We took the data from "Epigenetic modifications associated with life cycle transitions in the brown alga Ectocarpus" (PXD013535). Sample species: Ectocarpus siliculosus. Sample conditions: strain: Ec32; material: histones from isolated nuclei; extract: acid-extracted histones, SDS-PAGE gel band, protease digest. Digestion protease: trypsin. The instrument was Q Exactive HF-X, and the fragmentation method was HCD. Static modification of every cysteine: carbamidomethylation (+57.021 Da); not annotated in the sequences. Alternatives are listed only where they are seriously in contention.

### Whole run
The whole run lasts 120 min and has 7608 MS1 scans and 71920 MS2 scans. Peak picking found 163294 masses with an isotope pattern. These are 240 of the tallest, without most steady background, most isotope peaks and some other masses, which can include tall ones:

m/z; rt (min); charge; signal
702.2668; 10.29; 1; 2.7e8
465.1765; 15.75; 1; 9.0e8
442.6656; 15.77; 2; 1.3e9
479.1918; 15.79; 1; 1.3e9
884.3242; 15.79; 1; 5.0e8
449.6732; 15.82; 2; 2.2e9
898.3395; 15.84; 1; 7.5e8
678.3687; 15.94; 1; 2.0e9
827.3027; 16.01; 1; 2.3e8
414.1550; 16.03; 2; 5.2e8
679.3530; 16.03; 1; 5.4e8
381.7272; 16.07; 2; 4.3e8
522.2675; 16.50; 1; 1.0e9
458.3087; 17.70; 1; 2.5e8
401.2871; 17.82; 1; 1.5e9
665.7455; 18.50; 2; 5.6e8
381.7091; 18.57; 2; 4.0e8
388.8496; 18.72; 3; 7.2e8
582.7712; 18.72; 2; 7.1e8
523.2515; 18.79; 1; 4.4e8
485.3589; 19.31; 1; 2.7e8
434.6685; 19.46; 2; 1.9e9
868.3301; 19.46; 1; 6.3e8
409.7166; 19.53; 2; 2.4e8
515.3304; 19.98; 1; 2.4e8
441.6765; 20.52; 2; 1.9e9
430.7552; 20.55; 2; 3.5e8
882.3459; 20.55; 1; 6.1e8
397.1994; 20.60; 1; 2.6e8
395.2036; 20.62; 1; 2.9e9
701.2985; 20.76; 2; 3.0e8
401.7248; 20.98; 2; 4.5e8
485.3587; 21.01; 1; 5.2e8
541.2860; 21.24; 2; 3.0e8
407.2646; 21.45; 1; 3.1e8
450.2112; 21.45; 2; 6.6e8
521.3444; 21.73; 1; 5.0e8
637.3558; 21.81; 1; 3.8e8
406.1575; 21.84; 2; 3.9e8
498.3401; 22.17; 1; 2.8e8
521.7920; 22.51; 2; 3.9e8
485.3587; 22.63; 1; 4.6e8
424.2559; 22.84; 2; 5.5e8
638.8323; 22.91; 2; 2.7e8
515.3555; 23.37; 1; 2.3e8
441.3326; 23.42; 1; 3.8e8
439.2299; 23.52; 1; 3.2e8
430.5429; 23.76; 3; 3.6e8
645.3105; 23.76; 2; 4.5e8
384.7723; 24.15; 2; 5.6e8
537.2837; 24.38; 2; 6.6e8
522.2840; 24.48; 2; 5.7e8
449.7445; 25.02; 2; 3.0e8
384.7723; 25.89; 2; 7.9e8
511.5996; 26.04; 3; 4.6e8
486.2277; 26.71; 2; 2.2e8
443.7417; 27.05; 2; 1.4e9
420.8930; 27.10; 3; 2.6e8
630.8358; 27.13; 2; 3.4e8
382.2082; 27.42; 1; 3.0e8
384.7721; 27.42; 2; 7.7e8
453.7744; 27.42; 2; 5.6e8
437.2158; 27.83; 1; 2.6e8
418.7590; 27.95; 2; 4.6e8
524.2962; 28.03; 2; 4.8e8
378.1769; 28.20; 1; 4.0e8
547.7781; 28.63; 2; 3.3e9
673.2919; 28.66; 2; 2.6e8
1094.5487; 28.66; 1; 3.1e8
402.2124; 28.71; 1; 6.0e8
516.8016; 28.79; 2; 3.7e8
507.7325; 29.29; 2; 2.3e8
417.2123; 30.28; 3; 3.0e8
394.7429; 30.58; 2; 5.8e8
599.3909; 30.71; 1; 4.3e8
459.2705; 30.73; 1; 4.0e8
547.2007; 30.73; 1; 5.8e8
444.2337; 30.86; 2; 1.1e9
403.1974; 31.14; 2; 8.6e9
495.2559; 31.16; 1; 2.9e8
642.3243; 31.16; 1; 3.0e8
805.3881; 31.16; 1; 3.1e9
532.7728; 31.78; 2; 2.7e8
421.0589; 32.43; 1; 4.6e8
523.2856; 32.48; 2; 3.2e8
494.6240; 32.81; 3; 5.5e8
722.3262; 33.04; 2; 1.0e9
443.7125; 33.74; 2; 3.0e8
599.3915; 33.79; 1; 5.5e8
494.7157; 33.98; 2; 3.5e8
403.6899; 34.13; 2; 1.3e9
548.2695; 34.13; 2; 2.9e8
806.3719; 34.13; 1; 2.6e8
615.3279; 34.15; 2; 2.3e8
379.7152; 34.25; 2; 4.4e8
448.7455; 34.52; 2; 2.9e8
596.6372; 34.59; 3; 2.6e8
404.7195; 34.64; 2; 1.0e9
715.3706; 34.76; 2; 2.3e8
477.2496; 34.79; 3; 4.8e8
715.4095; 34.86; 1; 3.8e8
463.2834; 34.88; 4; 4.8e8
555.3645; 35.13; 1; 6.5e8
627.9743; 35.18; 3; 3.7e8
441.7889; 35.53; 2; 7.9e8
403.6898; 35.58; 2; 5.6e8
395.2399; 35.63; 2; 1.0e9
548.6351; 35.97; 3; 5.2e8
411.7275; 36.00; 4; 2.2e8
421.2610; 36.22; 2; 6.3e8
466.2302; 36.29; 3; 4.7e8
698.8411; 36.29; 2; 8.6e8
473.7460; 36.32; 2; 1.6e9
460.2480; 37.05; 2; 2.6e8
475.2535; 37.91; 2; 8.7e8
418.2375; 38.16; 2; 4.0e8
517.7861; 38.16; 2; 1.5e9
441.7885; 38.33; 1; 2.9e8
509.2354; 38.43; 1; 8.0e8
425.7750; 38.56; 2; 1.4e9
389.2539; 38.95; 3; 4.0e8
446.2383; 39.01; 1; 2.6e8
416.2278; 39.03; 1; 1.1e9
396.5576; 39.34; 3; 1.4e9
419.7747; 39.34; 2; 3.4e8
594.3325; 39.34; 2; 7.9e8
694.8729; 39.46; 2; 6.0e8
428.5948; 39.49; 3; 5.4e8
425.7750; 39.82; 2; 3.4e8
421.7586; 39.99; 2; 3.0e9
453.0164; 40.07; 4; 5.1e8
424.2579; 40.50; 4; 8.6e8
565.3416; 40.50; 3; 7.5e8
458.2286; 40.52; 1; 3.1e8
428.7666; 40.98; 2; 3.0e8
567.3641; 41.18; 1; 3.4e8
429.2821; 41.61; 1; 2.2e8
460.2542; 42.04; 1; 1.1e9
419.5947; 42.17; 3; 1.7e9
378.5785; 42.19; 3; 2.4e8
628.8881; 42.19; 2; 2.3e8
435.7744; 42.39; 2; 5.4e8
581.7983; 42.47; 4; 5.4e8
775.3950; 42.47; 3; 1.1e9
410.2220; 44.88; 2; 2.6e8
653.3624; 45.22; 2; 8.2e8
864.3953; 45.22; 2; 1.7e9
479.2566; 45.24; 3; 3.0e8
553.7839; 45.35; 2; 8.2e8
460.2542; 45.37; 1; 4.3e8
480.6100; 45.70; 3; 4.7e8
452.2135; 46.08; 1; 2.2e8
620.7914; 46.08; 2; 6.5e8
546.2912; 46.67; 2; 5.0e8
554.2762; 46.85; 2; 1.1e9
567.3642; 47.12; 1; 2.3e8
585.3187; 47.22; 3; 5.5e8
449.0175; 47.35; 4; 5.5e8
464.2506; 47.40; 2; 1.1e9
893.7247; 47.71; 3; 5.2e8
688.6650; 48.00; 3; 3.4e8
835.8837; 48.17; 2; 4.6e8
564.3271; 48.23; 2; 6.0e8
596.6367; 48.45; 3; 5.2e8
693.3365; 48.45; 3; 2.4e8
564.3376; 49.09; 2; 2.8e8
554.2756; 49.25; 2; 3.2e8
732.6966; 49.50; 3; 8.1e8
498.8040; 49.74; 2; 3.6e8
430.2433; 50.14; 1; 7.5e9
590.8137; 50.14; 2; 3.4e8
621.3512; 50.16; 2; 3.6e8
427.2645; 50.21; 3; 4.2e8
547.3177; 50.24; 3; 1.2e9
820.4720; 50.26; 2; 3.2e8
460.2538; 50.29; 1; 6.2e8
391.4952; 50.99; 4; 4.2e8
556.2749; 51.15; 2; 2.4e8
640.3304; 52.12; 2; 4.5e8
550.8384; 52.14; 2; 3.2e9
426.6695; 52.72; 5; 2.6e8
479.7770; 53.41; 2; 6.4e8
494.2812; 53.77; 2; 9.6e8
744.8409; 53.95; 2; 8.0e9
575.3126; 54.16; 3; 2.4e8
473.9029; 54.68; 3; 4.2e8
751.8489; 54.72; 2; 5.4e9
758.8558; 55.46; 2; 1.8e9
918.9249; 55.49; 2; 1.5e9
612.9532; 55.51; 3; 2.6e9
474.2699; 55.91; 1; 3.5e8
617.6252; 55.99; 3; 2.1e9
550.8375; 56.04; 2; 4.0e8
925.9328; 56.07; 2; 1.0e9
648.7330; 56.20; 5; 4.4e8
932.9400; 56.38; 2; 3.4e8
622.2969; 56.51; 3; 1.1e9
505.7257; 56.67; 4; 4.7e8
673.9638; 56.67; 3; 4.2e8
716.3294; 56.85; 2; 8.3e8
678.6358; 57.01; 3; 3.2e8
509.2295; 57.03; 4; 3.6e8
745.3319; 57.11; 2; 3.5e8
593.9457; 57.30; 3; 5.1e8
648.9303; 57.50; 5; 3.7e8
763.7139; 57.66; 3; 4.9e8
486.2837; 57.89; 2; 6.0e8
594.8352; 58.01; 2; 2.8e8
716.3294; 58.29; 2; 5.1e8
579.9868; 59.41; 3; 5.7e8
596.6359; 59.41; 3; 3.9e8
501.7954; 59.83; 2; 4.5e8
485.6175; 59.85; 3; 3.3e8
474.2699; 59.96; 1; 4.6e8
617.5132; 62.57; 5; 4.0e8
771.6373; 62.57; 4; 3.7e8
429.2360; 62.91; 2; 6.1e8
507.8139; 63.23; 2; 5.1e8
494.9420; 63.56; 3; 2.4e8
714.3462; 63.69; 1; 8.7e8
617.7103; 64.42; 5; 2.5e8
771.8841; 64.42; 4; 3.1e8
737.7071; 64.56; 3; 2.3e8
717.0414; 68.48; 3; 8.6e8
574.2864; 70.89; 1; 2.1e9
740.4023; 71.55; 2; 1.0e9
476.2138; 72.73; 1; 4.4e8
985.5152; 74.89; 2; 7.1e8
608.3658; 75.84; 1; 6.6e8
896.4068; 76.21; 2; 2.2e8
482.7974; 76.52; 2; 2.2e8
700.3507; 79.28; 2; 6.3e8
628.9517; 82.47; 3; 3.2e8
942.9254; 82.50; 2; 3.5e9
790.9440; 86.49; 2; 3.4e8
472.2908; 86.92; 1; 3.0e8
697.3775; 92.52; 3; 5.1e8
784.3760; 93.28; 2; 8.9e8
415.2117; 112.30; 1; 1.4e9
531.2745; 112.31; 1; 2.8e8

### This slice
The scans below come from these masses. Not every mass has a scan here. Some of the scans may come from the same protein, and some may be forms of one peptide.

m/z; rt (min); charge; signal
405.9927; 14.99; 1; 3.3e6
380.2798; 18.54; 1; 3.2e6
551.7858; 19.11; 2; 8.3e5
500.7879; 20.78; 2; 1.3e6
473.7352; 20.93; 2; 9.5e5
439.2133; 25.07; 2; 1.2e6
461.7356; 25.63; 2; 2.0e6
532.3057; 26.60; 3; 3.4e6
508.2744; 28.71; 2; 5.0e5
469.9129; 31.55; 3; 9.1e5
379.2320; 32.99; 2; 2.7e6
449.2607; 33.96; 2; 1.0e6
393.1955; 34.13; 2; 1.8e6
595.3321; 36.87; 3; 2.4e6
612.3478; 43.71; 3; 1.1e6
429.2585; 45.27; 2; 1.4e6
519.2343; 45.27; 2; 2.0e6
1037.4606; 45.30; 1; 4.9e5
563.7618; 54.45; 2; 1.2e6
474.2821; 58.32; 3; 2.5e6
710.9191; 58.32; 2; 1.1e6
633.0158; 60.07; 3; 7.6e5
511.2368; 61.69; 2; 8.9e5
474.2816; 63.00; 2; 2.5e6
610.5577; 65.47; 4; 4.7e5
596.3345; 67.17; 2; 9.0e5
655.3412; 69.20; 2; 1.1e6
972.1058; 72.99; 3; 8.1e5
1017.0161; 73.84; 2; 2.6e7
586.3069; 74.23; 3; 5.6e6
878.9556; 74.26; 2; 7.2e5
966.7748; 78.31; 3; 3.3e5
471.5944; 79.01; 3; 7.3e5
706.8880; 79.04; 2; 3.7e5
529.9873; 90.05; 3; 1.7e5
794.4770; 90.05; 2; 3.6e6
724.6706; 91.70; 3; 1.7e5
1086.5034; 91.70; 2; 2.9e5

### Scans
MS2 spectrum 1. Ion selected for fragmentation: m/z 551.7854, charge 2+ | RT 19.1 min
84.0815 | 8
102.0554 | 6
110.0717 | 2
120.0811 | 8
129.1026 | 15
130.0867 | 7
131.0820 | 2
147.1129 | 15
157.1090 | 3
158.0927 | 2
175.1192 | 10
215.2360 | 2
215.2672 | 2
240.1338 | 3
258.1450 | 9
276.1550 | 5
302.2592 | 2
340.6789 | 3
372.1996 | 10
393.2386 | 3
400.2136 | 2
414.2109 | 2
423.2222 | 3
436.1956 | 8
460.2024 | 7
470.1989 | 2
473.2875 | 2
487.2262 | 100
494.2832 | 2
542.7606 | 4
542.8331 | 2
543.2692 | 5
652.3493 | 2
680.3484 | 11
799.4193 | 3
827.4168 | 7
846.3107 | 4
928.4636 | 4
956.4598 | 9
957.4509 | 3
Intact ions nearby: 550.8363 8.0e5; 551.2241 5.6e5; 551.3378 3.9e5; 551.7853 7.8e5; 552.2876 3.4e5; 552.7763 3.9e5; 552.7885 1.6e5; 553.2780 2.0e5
Top hit: RHVTGEFEK (prob. 99%)
Interpreted peaks: 129.10 y1-H2O, 147.11 y1, 680.35 b6, 956.46 b8, 258.15 y2-H2O, 120.08 immonium F, 84.08 immonium K-NH3, 130.09 y1-NH3, 827.42 b7, 102.06 immonium E, 543.27 prec-NH3²⁺, 276.16 y2, 928.46 y8-H2O, 799.42 a7, 423.22 y3, 340.68 b6²⁺, 393.24 b3, 414.21 b7²⁺, 110.07 immonium H, 494.28 b4, 652.35 a6

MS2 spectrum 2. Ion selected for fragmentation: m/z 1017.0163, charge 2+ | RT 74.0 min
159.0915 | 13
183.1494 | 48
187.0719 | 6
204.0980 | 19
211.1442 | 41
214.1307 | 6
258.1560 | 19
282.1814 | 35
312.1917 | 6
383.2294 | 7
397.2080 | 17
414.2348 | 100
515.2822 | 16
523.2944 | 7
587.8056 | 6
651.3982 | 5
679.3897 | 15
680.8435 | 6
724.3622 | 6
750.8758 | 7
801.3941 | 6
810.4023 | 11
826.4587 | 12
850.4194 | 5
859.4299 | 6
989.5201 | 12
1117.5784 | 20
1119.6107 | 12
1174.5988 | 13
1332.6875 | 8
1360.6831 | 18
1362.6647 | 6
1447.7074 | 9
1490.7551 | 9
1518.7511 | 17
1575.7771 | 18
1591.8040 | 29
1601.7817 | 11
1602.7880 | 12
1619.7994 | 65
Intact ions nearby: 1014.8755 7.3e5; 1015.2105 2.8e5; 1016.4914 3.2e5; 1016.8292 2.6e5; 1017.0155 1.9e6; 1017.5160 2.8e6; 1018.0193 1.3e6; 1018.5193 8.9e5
Top hit: not identified

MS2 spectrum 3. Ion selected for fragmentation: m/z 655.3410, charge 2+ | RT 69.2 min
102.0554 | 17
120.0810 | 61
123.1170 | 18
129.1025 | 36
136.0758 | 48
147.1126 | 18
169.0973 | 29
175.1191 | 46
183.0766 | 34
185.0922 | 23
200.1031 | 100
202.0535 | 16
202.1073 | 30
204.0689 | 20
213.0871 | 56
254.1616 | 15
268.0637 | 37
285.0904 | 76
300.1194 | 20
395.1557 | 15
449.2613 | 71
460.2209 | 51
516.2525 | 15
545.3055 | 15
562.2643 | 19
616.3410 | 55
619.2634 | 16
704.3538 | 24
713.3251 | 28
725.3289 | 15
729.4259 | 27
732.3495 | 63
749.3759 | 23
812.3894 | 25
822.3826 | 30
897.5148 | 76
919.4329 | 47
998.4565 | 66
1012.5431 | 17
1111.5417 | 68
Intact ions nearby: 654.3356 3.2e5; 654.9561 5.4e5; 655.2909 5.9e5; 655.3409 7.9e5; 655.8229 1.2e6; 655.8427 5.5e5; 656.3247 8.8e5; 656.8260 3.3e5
Top hit: (+42.01)-ASPDPAIAEAVAR (prob. 99%)
Interpreted peaks: 897.51 y9, 449.26 y9²⁺, 616.34 y6, 175.12 y1, 183.08 b2-H2O, 729.43 y7, 300.12 internal SPD, 102.06 immonium E, 1012.54 y10, 395.16 b4-H2O, 545.31 y5
Likely co-fragmented peptide: AQLGEVFEFDR, charge 2, m/z 655.82; its peaks: 200.10 b2, 713.33 y5, 812.39 y6, 998.46 y8, 1111.54 y9

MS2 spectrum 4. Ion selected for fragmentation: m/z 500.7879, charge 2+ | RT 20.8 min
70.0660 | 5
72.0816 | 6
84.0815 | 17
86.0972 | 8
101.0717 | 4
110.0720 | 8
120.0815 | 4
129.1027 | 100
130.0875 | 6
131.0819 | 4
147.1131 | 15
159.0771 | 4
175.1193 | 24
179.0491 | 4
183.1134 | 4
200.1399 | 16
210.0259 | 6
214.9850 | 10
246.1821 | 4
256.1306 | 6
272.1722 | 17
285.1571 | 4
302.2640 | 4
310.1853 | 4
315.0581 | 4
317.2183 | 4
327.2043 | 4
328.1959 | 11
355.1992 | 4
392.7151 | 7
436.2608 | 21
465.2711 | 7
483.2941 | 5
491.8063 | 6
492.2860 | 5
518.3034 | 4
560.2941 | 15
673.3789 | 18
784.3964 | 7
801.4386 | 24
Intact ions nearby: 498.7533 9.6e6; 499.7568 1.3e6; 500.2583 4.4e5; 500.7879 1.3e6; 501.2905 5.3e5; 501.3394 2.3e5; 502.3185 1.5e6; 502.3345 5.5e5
Top hit: AKQITFHR (prob. 99%)
Interpreted peaks: 801.44 y6, 175.12 y1, 673.38 y5, 84.08 immonium K-NH3, 200.14 b2, 560.29 y4, 328.20 b3, 110.07 immonium H, 86.10 immonium L/I, 465.27 y7²⁺, 310.19 b3-H2O, 101.07 immonium Q, 120.08 immonium F, 183.11 b2-NH3

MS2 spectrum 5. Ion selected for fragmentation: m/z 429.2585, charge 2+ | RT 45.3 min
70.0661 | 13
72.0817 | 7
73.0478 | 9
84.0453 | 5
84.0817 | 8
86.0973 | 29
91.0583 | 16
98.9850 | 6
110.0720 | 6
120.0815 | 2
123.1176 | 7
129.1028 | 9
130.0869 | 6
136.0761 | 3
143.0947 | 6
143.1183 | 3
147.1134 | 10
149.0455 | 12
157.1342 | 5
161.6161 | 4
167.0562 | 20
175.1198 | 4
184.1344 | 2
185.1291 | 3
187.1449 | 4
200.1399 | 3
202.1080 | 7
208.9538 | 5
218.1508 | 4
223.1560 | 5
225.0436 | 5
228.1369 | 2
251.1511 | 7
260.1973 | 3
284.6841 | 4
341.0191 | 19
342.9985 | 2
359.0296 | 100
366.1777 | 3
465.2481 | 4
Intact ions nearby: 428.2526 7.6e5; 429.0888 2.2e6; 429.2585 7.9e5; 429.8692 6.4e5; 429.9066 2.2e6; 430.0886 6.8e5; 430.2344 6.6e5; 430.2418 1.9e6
Top hit: LANILDAK (prob. 90%)
Interpreted peaks: 86.10 immonium L/I, 147.11 y1, 129.10 y1-H2O, 84.08 immonium K-NH3, 130.09 y1-NH3, 157.13 a2, 218.15 y2, 200.14 y2-H2O, 185.13 b2

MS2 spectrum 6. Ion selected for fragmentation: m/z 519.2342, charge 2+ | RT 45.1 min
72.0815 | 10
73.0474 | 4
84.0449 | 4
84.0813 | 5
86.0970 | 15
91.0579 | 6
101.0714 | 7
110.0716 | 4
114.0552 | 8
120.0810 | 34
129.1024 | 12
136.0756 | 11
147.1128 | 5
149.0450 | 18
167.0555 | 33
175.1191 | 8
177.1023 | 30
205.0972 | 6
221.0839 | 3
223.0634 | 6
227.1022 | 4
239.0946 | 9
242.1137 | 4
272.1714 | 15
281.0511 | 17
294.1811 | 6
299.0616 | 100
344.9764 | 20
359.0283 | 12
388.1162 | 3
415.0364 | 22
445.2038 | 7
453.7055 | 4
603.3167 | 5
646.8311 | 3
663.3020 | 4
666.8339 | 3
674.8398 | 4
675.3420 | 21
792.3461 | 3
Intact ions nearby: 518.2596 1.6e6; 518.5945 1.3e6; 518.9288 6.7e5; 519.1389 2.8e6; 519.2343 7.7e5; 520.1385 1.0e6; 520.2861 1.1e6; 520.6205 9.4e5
Top hit: (+42.01)-AQEM(+15.99)PEFK (prob. 90%)
Interpreted peaks: 120.08 immonium F, 129.10 y1-H2O, 114.06 b1, 101.07 immonium Q, 294.18 y2, 147.11 y1, 84.08 immonium K-NH3, 603.32 y5-CH4SO, 453.71 y7-H2O²⁺, 242.11 b2, 84.04 immonium E-H2O

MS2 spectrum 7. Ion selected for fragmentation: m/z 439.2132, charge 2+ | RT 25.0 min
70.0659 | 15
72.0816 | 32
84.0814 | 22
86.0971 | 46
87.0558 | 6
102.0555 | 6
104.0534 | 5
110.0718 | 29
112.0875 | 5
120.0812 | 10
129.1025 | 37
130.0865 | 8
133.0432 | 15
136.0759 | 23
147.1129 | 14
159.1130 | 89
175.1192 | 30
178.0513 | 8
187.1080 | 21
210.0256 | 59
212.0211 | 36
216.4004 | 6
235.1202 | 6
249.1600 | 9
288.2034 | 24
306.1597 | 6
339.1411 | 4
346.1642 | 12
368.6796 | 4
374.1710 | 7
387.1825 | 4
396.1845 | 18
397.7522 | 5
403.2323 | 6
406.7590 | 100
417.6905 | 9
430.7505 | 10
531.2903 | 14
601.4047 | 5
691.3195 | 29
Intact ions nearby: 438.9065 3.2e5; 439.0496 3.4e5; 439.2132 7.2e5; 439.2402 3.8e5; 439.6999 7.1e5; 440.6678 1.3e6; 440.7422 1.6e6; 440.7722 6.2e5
Top hit: SVCQDLR (prob. 85%)
Interpreted peaks: 159.11 a2, 86.10 immonium L/I, 72.08 immonium V, 175.12 y1, 691.32 y5, 288.20 y2, 187.11 b2, 133.04 immonium C(cam), 531.29 y4, 346.16 y5²⁺, 403.23 y3, 112.09 immonium R-NH3, 387.18 y6-NH3²⁺

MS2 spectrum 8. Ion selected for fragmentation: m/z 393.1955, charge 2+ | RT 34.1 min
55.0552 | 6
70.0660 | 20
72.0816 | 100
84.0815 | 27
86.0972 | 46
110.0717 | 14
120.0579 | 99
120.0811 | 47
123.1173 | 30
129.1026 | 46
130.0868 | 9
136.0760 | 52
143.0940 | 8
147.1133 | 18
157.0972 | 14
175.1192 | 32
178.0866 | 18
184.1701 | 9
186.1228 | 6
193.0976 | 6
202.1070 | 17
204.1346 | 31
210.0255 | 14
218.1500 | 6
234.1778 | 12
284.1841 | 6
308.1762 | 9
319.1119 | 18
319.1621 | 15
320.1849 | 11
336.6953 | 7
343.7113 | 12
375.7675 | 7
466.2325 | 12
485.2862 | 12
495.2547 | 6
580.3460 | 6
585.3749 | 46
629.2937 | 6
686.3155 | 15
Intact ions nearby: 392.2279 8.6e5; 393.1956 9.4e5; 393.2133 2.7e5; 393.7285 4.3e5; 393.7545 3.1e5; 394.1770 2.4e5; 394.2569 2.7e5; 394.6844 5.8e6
Top hit: VGYFDGK (prob. 99%)
Interpreted peaks: 72.08 immonium V, 136.08 immonium Y, 120.08 immonium F, 129.10 a2, 204.13 y2, 84.08 immonium K-NH3, 147.11 y1, 686.32 y6, 319.16 y3, 157.10 b2, 466.23 y4, 130.09 y1-NH3, 629.29 y5, 186.12 y2-H2O

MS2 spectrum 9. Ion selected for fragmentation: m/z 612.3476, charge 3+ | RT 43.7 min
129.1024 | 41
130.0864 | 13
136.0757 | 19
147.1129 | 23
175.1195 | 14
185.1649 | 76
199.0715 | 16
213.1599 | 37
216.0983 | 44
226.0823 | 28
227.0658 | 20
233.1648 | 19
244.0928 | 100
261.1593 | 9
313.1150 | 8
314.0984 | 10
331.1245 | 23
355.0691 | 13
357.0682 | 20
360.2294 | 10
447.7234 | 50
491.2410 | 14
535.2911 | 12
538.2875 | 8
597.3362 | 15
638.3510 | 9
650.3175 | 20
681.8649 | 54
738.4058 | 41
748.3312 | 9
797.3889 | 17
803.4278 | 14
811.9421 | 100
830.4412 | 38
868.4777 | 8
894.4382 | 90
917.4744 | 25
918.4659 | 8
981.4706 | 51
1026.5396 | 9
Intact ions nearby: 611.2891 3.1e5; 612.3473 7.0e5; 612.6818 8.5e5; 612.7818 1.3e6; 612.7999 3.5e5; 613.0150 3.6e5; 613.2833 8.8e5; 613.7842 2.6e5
Top hit: VIFLSSLGHRQPPGQAK (prob. 99%)
Interpreted peaks: 811.94 y15²⁺, 185.16 a2, 681.86 y13²⁺, 129.10 y1-H2O, 738.41 y14²⁺, 213.16 b2, 147.11 y1, 597.34 y6, 803.43 y15-NH3²⁺, 130.09 y1-NH3, 360.23 b3, 638.35 y12²⁺, 868.48 y16²⁺, 538.29 y10²⁺
Likely co-fragmented peptide: NESPFDM(+15.99)QIK, charge 2, m/z 612.78; its peaks: 244.09 b2, 331.12 b3, 535.29 y4, 650.32 y5, 797.39 y6, 894.44 y7, 981.47 y8

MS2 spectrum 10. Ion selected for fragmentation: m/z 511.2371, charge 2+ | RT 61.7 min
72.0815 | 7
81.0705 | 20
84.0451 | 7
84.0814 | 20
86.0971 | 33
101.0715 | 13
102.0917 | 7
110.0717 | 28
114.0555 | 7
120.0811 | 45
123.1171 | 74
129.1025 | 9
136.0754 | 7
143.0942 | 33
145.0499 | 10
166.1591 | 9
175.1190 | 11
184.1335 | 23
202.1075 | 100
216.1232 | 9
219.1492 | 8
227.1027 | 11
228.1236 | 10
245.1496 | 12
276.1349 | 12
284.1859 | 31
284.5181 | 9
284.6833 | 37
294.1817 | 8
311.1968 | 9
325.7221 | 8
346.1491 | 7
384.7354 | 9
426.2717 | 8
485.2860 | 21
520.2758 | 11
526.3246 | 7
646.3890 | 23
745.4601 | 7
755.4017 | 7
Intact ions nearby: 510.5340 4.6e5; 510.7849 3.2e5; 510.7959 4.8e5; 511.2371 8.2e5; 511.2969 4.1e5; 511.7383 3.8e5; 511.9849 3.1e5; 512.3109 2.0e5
Top hit: (+42.01)-AQEMPEFK (prob. 90%)
Interpreted peaks: 120.08 immonium F, 84.08 immonium K-NH3, 101.07 immonium Q, 520.28 y4, 129.10 y1-H2O, 294.18 y2, 114.06 b1, 84.05 immonium E-H2O

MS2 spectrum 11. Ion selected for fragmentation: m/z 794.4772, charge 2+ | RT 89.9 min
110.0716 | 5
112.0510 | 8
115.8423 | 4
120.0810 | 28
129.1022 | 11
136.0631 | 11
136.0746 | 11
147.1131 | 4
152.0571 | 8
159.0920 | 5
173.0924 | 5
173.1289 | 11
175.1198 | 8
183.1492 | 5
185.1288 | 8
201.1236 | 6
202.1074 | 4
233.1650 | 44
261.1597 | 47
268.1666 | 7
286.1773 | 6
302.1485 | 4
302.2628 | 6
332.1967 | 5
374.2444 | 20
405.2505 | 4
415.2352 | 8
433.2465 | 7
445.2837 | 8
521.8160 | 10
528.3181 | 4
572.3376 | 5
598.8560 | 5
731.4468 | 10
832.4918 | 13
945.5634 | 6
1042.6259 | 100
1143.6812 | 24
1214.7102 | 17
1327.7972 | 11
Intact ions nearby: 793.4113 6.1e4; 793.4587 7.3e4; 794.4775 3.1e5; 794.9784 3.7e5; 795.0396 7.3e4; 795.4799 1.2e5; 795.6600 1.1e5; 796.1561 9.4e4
Top hit: FILATPLTGALTTIR (prob. 99%)
Interpreted peaks: 1042.63 y10, 261.16 b2, 233.17 a2, 120.08 immonium F, 1143.68 y11, 374.24 b3, 1214.71 y12, 832.49 y8, 1327.80 y13, 521.82 y10²⁺, 731.45 y7, 175.12 y1, 185.13 internal LA, 445.28 b4, 268.17 internal LAT-H2O, 945.56 y9, 286.18 internal LAT, 173.09 internal AT, 572.34 y11²⁺, 598.86 y12-H2O²⁺, 528.32 b5-H2O

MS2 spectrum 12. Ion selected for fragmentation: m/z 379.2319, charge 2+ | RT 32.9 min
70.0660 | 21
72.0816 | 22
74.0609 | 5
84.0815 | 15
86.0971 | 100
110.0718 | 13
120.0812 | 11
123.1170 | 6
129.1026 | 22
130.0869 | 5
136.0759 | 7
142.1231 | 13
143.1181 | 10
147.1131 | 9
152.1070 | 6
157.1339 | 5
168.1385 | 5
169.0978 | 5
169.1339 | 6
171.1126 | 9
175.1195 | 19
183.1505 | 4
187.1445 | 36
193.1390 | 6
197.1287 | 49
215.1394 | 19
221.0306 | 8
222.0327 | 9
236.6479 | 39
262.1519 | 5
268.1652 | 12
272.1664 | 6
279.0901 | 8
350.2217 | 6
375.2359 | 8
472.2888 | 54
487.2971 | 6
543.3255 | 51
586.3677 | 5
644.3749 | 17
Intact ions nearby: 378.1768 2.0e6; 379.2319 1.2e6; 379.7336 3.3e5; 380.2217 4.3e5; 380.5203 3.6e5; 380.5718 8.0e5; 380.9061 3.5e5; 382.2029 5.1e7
Top hit: LTAPLSR (prob. 95%)
Interpreted peaks: 86.10 immonium L/I, 472.29 y4, 543.33 y5, 197.13 b2-H2O, 236.65 y4²⁺, 187.14 a2, 70.07 immonium P, 175.12 y1, 215.14 b2, 644.37 y6, 268.17 b3-H2O, 375.24 y3, 272.17 y5²⁺, 262.15 y2, 74.06 immonium T, 169.10 internal AP

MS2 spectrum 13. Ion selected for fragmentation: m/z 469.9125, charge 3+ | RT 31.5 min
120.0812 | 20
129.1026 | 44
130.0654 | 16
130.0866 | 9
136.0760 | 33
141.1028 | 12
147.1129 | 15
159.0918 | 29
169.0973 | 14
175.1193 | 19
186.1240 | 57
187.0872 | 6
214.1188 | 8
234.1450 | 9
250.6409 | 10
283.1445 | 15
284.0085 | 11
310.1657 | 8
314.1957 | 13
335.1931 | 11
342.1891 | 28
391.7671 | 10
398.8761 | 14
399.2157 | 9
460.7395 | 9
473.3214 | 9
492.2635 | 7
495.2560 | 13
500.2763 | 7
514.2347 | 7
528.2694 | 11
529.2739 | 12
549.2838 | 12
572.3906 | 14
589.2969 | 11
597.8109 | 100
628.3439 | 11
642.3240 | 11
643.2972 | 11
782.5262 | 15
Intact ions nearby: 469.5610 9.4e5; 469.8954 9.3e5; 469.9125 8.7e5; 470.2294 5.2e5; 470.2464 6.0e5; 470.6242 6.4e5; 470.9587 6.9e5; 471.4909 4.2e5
Top hit: NVPNWHRDLTR (prob. 99%)
Interpreted peaks: 597.81 y9²⁺, 186.12 a2, 159.09 immonium W, 175.12 y1, 398.88 y9³⁺, 549.28 y8²⁺, 589.30 y9-NH3²⁺, 214.12 b2, 492.26 y7²⁺
Likely co-fragmented peptide: KAGSANVPIVGIKR, charge 3, m/z 470.62; its peaks: 473.32 y4, 529.27 b6, 572.39 y5, 628.34 b7, 782.53 y7

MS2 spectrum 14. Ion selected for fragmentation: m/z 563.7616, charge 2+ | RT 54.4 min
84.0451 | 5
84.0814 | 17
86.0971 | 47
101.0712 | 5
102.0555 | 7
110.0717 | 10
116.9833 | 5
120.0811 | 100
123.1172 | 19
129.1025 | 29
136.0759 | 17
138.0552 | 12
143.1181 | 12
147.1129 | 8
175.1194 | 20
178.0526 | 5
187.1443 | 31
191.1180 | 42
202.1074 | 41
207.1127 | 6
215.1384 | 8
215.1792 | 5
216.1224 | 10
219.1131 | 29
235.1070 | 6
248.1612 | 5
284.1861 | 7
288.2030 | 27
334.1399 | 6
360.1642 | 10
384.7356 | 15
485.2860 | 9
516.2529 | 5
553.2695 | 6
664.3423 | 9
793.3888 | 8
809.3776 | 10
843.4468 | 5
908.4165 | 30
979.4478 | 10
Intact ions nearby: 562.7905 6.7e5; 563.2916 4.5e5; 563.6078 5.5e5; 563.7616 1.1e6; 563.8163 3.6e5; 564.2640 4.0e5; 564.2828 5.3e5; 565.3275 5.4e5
Top hit: FADENFDLR (prob. 99%)
Interpreted peaks: 120.08 immonium F, 86.10 immonium L/I, 191.12 a2, 908.42 y7, 219.11 b2, 288.20 y2, 175.12 y1, 979.45 y8, 664.34 y5, 793.39 y6, 102.06 immonium E, 334.14 b3, 84.05 immonium E-H2O

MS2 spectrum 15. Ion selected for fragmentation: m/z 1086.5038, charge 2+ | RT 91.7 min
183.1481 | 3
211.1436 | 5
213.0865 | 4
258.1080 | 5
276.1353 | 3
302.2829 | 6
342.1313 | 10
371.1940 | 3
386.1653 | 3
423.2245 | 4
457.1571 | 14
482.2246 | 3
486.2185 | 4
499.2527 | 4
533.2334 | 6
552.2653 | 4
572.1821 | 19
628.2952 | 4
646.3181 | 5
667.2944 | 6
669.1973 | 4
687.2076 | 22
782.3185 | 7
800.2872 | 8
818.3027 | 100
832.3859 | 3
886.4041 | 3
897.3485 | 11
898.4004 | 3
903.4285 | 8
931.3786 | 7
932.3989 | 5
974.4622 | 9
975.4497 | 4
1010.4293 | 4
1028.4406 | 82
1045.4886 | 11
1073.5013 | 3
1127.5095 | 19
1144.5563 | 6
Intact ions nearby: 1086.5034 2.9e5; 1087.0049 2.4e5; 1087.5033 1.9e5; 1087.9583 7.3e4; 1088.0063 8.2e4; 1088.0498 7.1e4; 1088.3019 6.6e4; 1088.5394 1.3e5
Top hit: FQQEIDAAAAVPLPDEDDDL (prob. 99%)
Interpreted peaks: 818.30 y7, 1028.44 y9, 687.21 internal PDEDDD, 1127.51 y10, 572.18 internal PDEDD, 457.16 internal PDED, 1045.49 b10, 342.13 internal PDE, 974.46 b9, 903.43 b8, 800.29 y7-H2O, 931.38 y8, 533.23 b4, 1144.56 b11, 667.29 internal PLPDED, 211.14 internal PL, 258.11 internal QE, 646.32 b5, 552.27 internal PLPDE, 213.09 internal PD, 423.22 internal PLPD, 1010.43 y9-H2O, 486.22 internal QEID, 499.25 internal QQEI, 386.17 internal QQE, 276.14 b2, 832.39 b7, 183.15 internal PL-CO, 371.19 internal QEI, 886.40 b8-NH3

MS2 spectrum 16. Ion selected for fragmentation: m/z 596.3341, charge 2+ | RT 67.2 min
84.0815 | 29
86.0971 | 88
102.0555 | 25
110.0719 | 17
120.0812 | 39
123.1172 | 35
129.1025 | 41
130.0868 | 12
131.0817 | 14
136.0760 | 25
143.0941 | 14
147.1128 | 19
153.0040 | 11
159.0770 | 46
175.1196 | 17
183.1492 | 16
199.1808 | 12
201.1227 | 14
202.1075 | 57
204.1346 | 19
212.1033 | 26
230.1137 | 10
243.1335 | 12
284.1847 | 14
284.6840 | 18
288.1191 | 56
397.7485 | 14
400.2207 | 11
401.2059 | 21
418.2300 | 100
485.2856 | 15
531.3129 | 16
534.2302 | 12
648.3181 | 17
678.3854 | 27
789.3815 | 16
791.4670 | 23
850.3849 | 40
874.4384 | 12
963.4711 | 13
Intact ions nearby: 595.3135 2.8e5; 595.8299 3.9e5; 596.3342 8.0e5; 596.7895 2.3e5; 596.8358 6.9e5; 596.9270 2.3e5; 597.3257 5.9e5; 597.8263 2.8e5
Top hit: TGELLFIPSSK (prob. 99%)
Interpreted peaks: 418.23 y4, 86.10 immonium L/I, 288.12 b3, 159.08 b2, 129.10 y1-H2O, 120.08 immonium F, 84.08 immonium K-NH3, 678.39 y6, 102.06 immonium E, 791.47 y7, 401.21 b4, 147.11 y1, 531.31 y5, 131.08 a2, 243.13 internal EL, 130.09 y1-NH3, 400.22 y4-H2O

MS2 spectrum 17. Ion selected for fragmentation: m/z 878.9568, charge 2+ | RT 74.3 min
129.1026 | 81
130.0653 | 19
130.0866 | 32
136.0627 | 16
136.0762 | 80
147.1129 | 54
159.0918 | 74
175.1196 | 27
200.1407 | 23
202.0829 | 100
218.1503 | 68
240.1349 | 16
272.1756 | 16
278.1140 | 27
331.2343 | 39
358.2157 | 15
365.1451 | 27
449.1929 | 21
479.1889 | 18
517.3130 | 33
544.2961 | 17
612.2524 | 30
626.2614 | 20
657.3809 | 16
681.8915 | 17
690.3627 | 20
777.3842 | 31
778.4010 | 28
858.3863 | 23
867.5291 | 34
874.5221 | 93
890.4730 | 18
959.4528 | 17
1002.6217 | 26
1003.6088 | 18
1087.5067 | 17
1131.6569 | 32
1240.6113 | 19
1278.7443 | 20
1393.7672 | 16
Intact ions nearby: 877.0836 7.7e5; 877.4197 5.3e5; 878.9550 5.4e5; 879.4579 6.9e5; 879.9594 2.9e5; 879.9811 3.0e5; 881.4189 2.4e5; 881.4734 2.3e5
Top hit: SNYNFEKPFLWLAK (prob. 99%)
Interpreted peaks: 202.08 b2, 874.52 y7, 129.10 y1-H2O, 136.08 immonium Y, 159.09 immonium W, 218.15 y2, 147.11 y1, 331.23 y3, 517.31 y4, 1131.66 y9, 130.09 y1-NH3, 278.11 internal NY, 365.15 b3, 1002.62 y8, 200.14 y2-H2O, 626.26 b5, 1278.74 y10, 1240.61 b10, 479.19 b4, 544.30 internal PFLW, 657.38 internal PFLWL, 358.22 internal PFL

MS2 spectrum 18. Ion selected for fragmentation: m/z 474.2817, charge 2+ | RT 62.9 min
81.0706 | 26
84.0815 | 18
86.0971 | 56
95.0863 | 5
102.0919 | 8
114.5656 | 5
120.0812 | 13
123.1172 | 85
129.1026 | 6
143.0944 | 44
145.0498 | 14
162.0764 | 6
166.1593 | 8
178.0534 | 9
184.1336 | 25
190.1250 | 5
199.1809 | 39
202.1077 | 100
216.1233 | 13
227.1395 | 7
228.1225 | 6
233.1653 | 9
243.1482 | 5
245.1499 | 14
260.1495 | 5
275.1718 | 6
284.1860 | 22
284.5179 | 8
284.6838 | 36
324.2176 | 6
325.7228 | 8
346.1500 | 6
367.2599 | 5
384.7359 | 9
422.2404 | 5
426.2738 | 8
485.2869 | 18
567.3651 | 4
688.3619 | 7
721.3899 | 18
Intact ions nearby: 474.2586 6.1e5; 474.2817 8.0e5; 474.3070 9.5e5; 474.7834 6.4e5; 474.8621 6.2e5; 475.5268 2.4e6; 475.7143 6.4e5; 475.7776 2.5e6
Top hit: LIGELFGAK (prob. 90%)
Interpreted peaks: 86.10 immonium L/I, 199.18 a2, 84.08 immonium K-NH3, 721.39 y7, 120.08 immonium F, 275.17 y3, 129.10 y1-H2O, 422.24 y4

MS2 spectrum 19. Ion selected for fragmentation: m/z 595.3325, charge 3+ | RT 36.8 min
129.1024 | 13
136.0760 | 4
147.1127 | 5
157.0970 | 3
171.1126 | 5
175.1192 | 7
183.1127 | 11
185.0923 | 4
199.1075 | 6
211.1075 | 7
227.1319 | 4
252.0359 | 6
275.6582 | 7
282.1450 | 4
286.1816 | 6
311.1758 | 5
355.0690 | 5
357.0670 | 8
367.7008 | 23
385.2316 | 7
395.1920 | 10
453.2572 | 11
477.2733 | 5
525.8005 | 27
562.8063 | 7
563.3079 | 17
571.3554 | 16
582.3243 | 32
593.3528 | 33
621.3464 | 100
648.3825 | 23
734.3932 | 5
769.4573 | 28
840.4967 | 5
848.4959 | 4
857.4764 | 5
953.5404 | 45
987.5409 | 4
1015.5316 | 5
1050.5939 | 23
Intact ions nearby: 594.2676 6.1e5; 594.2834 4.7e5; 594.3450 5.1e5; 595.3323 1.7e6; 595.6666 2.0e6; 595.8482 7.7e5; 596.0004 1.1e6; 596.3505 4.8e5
Top hit: no reliable match

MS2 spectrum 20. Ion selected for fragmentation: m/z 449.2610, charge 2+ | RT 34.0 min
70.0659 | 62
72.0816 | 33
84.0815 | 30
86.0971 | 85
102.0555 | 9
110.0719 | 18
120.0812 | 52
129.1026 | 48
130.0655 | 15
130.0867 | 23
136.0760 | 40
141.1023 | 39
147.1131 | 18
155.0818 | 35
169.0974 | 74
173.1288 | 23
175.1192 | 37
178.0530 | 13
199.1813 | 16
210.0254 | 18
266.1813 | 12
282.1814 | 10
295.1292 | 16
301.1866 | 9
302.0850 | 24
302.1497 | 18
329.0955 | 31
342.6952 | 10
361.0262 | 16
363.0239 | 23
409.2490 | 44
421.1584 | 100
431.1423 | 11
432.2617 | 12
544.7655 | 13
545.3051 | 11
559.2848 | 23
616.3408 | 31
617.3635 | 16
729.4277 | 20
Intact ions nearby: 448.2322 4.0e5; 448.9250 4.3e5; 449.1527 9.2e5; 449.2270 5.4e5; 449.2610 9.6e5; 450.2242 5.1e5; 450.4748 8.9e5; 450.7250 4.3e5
Against scan 3, the neutral mass is about 412.16 Da lighter. Shared peaks include that scan's y1, y5, y6 and y7.
Top hit: PAIAEAVAR (prob. 98%)
Interpreted peaks: 86.10 immonium L/I, 169.10 b2, 70.07 immonium P, 141.10 a2, 175.12 y1, 72.08 immonium V, 616.34 y6, 729.43 y7, 545.31 y5, 282.18 b3, 102.06 immonium E

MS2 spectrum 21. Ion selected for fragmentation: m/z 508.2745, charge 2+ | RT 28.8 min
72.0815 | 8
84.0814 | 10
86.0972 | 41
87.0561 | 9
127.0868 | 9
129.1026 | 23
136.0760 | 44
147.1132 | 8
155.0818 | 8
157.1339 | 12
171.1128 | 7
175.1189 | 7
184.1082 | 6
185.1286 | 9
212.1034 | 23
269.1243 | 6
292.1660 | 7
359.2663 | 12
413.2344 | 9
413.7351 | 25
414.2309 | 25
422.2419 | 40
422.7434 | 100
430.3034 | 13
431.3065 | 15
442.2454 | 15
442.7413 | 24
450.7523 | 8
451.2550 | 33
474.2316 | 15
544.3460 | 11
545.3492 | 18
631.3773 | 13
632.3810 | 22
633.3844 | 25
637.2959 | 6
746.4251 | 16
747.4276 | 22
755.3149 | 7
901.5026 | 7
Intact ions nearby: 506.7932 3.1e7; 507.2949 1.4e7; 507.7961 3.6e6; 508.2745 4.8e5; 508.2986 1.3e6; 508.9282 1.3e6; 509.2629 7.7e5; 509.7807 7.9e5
Top hit: LAEAAADAGVK (prob. 60%)
Interpreted peaks: 86.10 immonium L/I, 129.10 y1-H2O, 157.13 a2, 84.08 immonium K-NH3, 185.13 b2, 72.08 immonium V, 147.11 y1

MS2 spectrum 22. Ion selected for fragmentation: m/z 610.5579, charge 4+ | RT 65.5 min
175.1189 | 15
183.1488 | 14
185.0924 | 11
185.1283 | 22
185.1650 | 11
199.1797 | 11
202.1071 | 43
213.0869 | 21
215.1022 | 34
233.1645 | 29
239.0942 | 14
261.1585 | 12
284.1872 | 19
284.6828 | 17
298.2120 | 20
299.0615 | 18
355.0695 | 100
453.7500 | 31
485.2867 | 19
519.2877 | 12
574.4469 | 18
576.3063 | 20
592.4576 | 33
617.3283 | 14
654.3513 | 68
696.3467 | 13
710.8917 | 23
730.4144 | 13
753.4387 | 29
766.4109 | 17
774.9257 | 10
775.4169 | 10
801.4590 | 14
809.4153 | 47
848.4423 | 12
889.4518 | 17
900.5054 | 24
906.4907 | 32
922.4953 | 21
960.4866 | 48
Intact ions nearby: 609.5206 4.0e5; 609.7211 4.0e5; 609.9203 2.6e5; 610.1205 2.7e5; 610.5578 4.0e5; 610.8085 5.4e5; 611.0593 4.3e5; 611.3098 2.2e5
Top hit: ETVDGLEM(+15.99)QIGVNHFGGHLLTR (prob. 90%)
Interpreted peaks: 654.35 y12²⁺, 753.44 y7, 900.51 y8, 710.89 y13²⁺, 213.09 b2-H2O, 576.31 y10²⁺, 766.41 y14-NH3²⁺, 175.12 y1, 617.33 y11-NH3²⁺, 519.29 y9²⁺, 848.44 y15²⁺, 774.93 y14²⁺

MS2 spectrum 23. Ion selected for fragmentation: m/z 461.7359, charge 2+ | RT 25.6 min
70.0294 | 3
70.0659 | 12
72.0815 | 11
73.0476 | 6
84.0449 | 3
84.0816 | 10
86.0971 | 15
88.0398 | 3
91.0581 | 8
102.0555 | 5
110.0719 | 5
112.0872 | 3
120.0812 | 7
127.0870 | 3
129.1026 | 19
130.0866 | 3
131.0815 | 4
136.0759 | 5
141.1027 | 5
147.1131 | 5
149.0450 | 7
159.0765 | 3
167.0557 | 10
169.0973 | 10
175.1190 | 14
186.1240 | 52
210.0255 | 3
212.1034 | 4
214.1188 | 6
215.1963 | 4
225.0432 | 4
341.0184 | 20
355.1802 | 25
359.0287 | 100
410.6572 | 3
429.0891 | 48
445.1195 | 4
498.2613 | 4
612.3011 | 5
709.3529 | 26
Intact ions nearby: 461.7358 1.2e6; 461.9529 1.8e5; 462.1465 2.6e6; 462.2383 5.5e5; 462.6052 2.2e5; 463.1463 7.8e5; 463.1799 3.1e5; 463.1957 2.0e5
Against scan 13, this peptide measures about 485.26 Da lighter. Recurring here: scan 13's b2 and y1. Moved by the same mass, divided by the ion's charge: scan 13's y9²⁺ to 355.18 (y5²⁺ here).
Top hit: NVPNWHR (prob. 90%)
Interpreted peaks: 186.12 a2, 709.35 y5, 355.18 y5²⁺, 175.12 y1, 70.07 immonium P, 72.08 immonium V, 214.12 b2, 612.30 y4, 110.07 immonium H, 498.26 y3, 112.09 immonium R-NH3

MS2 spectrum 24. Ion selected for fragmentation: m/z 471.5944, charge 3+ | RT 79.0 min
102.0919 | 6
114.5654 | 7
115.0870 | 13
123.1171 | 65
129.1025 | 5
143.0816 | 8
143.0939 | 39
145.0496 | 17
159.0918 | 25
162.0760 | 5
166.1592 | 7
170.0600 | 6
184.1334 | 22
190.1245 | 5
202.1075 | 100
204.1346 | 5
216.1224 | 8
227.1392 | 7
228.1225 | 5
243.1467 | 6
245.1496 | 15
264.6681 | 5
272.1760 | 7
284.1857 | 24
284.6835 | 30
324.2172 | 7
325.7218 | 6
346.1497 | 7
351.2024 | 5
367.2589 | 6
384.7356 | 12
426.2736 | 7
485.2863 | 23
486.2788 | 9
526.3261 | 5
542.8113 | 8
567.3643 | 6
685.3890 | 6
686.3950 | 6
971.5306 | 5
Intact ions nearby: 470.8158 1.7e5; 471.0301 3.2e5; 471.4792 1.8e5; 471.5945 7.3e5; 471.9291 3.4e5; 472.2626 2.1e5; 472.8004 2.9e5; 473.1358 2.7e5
Top hit: AAWLDGLHVVFGK (prob. 90%)
Interpreted peaks: 159.09 immonium W, 115.09 a2, 143.08 b2, 542.81 y10²⁺, 686.40 y6, 129.10 y1-H2O, 204.13 y2, 971.53 y9, 351.20 y3

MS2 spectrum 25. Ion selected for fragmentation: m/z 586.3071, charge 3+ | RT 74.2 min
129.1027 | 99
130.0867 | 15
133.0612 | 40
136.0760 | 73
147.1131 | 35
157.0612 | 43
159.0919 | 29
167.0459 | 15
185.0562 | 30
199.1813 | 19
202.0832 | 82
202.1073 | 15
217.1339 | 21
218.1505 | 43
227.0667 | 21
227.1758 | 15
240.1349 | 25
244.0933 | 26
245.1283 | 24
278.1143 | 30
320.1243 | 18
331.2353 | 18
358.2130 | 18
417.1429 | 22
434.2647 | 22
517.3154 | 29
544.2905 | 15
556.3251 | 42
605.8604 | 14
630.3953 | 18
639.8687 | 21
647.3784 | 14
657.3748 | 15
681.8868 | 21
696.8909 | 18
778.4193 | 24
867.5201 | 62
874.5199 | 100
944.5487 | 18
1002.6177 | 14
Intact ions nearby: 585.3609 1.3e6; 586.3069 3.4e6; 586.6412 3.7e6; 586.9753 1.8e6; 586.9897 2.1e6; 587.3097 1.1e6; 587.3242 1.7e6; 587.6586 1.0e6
Same neutral mass as scan 17, at another charge and at about the same time. Recurring here: that scan's b2, y1, y2, y3, y4, y7 and y8.
Top hit: SNYNFEKPFLWLAK (prob. 99%)
Interpreted peaks: 874.52 y7, 129.10 y1-H2O, 202.08 b2, 136.08 immonium Y, 218.15 y2, 147.11 y1, 278.11 internal NY, 185.06 b2-NH3, 517.32 y4, 159.09 immonium W, 245.13 internal PF, 778.42 y12²⁺, 639.87 y10²⁺, 217.13 internal PF-CO, 630.40 y5, 696.89 y11²⁺, 358.21 internal PFL, 331.24 y3, 657.37 internal PFLWL, 544.29 internal PFLW, 130.09 y1-NH3, 1002.62 y8

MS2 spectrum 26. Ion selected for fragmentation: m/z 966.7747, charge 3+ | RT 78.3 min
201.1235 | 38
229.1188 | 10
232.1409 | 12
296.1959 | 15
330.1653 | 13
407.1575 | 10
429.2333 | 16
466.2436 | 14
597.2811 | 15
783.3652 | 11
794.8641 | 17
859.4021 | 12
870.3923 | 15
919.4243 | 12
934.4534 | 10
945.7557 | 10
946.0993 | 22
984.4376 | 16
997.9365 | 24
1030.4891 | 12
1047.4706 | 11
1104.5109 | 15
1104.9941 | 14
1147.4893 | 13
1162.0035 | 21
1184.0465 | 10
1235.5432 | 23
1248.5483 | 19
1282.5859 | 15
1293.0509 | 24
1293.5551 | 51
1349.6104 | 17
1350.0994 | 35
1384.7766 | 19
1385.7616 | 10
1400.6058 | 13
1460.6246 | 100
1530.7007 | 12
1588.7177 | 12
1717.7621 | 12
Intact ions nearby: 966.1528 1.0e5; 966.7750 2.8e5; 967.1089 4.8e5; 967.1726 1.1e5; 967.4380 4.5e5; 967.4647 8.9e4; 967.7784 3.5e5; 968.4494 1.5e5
Top hit: VTLDFDNVNYEKPDTYNSWMAYGR (prob. 99%)
Interpreted peaks: 1460.62 y12, 1293.56 b11-NH3, 201.12 b2, 997.94 y16²⁺, 1293.05 y21²⁺, 1235.54 y20²⁺, 1162.00 y19²⁺, 1248.55 y10, 1349.61 y22²⁺, 794.86 y13²⁺, 429.23 b4, 984.44 y8, 597.28 y5, 870.39 y7, 296.20 b3-H2O, 466.24 y4, 330.17 internal TLD, 1147.49 y9, 1588.72 y13, 1717.76 y14, 232.14 y2, 1047.47 y17²⁺, 783.37 y6, 407.16 internal NYE, 229.12 internal LD

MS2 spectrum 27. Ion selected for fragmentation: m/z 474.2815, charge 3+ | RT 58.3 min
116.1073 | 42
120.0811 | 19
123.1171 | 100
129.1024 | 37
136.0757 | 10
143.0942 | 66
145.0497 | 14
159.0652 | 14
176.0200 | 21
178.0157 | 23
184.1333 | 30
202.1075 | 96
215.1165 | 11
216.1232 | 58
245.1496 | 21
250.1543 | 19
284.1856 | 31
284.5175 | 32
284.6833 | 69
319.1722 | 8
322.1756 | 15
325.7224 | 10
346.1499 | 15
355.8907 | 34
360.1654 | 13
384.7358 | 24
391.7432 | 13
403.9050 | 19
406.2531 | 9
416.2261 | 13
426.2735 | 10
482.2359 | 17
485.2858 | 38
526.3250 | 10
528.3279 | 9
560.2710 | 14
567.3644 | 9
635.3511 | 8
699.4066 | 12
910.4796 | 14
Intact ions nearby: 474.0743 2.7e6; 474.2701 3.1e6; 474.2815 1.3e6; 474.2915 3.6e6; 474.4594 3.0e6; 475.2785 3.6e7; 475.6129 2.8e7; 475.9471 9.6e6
Top hit: GVILKPAFIYGSR (prob. 90%)
Interpreted peaks: 129.10 a2, 120.08 immonium F, 482.24 y4, 910.48 y8, 136.08 immonium Y, 319.17 y3

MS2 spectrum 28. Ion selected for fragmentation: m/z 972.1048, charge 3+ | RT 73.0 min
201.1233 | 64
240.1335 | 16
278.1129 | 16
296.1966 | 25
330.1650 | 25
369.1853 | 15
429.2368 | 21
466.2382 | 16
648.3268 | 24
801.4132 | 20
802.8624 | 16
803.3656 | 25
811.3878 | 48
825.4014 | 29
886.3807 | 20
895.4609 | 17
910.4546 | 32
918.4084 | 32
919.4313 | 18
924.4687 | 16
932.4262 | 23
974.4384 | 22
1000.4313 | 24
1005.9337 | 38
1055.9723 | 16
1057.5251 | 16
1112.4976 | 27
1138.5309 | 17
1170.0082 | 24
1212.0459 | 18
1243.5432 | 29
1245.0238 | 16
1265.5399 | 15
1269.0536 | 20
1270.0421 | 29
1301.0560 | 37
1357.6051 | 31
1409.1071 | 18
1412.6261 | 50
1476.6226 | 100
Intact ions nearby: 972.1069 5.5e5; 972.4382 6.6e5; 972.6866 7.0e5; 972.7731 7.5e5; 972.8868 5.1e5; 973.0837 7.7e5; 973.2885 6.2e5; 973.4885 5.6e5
Against scan 26, this peptide measures about 15.99 Da heavier. Shared peaks include that scan's b2, b4 and y4. Moved by the same mass, divided by the ion's charge: that scan's y7 to 886.38, y8 to 1000.43, y12 to 1476.62, y13²⁺ to 802.86, y16²⁺ to 1005.93.
Top hit: VTLDFDNVNYEKPDTYNSWM(+15.99)AYGR (prob. 90%)
Interpreted peaks: 1476.62 y12, 201.12 b2, 1412.63 y12-CH4SO, 1005.93 y16²⁺, 1301.06 y21²⁺, 1357.61 y22²⁺, 1243.54 y20²⁺, 1112.50 y18²⁺, 803.37 y13²⁺ isotope, 330.17 internal TLD, 296.20 b3-H2O, 1170.01 y19²⁺, 1000.43 y8, 429.24 b4, 886.38 y7, 1269.05 y21-CH4SO²⁺, 278.11 internal NY, 802.86 y13²⁺, 466.24 y4

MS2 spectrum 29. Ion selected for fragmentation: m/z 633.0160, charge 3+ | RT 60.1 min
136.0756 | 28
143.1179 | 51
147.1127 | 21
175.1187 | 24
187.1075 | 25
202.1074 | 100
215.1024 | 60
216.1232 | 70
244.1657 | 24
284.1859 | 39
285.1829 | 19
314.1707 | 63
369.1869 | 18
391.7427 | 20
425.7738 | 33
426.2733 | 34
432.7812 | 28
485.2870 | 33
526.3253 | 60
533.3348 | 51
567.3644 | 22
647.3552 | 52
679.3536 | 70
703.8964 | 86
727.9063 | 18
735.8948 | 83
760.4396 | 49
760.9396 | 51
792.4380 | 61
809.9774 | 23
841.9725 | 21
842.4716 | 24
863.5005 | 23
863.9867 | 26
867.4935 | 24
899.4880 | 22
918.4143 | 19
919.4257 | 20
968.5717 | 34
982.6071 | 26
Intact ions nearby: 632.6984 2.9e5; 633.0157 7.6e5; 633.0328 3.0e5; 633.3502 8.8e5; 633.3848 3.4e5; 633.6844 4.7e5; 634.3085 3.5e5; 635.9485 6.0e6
Top hit: VDVLINNAGIM(+15.99)AIPERR (prob. 90%)
Interpreted peaks: 703.90 y13-CH4SO²⁺, 735.89 y13²⁺, 679.35 y12²⁺, 314.17 b3, 792.44 y14²⁺, 215.10 b2, 647.36 y12-CH4SO²⁺, 760.94 y14-CH4SO²⁺ isotope, 760.44 y14-CH4SO²⁺, 187.11 a2, 842.47 y15²⁺ isotope, 175.12 y1, 809.98 y15-CH4SO²⁺, 899.49 y16²⁺, 841.97 y15²⁺

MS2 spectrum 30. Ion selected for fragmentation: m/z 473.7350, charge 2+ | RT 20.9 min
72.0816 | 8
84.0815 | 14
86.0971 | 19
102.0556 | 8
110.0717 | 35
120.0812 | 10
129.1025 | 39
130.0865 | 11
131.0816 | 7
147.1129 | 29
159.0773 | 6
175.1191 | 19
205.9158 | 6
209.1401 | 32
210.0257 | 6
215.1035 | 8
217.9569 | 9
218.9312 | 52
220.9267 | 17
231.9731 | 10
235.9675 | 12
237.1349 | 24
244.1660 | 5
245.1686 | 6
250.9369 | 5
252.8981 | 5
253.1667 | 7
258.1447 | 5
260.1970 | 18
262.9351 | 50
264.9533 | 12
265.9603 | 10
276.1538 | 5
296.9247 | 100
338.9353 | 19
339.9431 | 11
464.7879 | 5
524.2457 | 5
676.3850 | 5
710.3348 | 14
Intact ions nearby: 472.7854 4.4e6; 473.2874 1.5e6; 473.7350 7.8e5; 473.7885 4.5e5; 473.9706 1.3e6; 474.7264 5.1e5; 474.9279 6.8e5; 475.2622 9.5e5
Against scan 1, the neutral mass is about 156.10 Da lighter. Shared peaks include scan 1's y1 and y2. Shifted by that mass: scan 1's b3 to 237.13 (b2 here), b6 to 524.25 (b5 here).
Top hit: HVTGEFEK (prob. 99%)
Interpreted peaks: 129.10 y1-H2O, 110.07 immonium H, 209.14 a2, 147.11 y1, 237.13 b2, 710.33 y6, 84.08 immonium K-NH3, 130.09 y1-NH3, 120.08 immonium F, 102.06 immonium E, 72.08 immonium V, 524.25 b5, 258.14 y2-H2O, 276.15 y2

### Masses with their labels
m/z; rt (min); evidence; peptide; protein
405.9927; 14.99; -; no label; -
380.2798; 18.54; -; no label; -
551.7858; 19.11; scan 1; RHVTGEFEK; RAN
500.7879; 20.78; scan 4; AKQITFHR; RAN
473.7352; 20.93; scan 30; HVTGEFEK; RAN
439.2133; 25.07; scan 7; SVCQDLR; Short-chain dehydrogenase (D8LPM3)
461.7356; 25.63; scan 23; NVPNWHR; RAN
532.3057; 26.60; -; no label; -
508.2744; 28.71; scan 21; LAEAAADAGVK (uncertain); NAD(P)-binding domain-containing protein (D7FJU6), if the peptide is right
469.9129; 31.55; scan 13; NVPNWHRDLTR; RAN
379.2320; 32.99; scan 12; LTAPLSR; Short-chain dehydrogenase (D8LPM3)
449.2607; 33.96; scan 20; PAIAEAVAR; Peptidyl-prolyl cis-trans isomerase (D8LLJ7)
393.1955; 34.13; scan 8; VGYFDGK; NAD(P)-binding domain-containing protein (D7FJU6)
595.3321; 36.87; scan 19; no label; -
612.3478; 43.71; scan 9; VIFLSSLGHRQPPGQAK; Short-chain dehydrogenase (D8LPM3)
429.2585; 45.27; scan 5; LANILDAK; Short-chain dehydrogenase (D8LPM3)
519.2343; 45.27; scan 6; (+42.01)-AQEM(+15.99)PEFK; RAN
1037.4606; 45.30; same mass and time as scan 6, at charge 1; (+42.01)-AQEM(+15.99)PEFK; RAN
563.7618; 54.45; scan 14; FADENFDLR; Peptidyl-prolyl cis-trans isomerase (D8LLJ7)
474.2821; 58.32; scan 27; GVILKPAFIYGSR; NAD(P)-binding domain-containing protein (D7FJU6)
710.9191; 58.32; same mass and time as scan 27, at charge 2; GVILKPAFIYGSR; NAD(P)-binding domain-containing protein (D7FJU6)
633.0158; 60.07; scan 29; VDVLINNAGIM(+15.99)AIPERR; Short-chain dehydrogenase (D8LPM3)
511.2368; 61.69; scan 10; (+42.01)-AQEMPEFK; RAN
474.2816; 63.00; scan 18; LIGELFGAK; NAD(P)-binding domain-containing protein (D7FJU6)
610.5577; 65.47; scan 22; ETVDGLEM(+15.99)QIGVNHFGGHLLTR; Short-chain dehydrogenase (D8LPM3)
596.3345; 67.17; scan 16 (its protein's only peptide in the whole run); TGELLFIPSSK; Escp152 (rests on one peptide)
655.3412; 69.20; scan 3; (+42.01)-ASPDPAIAEAVAR; Peptidyl-prolyl cis-trans isomerase (D8LLJ7)
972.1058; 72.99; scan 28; VTLDFDNVNYEKPDTYNSWM(+15.99)AYGR; Short-chain dehydrogenase (D8LPM3)
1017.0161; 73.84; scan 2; no label; -
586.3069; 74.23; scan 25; SNYNFEKPFLWLAK; RAN
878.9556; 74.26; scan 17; SNYNFEKPFLWLAK; RAN
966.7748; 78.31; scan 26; VTLDFDNVNYEKPDTYNSWMAYGR; Short-chain dehydrogenase (D8LPM3)
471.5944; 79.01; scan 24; AAWLDGLHVVFGK; Peptidyl-prolyl cis-trans isomerase (D8LLJ7)
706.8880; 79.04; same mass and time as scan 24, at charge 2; AAWLDGLHVVFGK; Peptidyl-prolyl cis-trans isomerase (D8LLJ7)
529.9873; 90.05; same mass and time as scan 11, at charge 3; FILATPLTGALTTIR; Short-chain dehydrogenase (D8LPM3)
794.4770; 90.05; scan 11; FILATPLTGALTTIR; Short-chain dehydrogenase (D8LPM3)
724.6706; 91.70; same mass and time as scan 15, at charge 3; FQQEIDAAAAVPLPDEDDDL; RAN
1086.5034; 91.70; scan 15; FQQEIDAAAAVPLPDEDDDL; RAN

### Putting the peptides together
- Scans 1, 4, 6, 10, 13, 15, 17, 23, 25 and 30: 8 peptides of GTP-binding nuclear protein (RAN, D7G7A6). These scans cover residues 2-9, 26-34, 97-107, 130-137, 150-163 and 194-213 of its 213 residues.
- Scans 3, 14, 20 and 24: 4 peptides of Peptidyl-prolyl cis-trans isomerase (Esi_0037_0010, D8LLJ7). These scans cover residues 2-14, 101-109 and 137-149 of its 185 residues.
- Scans 5, 7, 9, 11, 12, 22, 26, 28 and 29: 8 peptides of Short-chain dehydrogenase (Esi_0052_0193, D8LPM3). These scans cover residues 13-19, 115-153, 165-205, 208-215 and 256-277 of its 338 residues.
- Scans 8, 18 and 27: 3 peptides of NAD(P)-binding domain-containing protein (Esi_0138_0001, D7FJU6). These scans cover residues 174-180 and 186-207 of its 304 residues. Scan 21 may belong here too.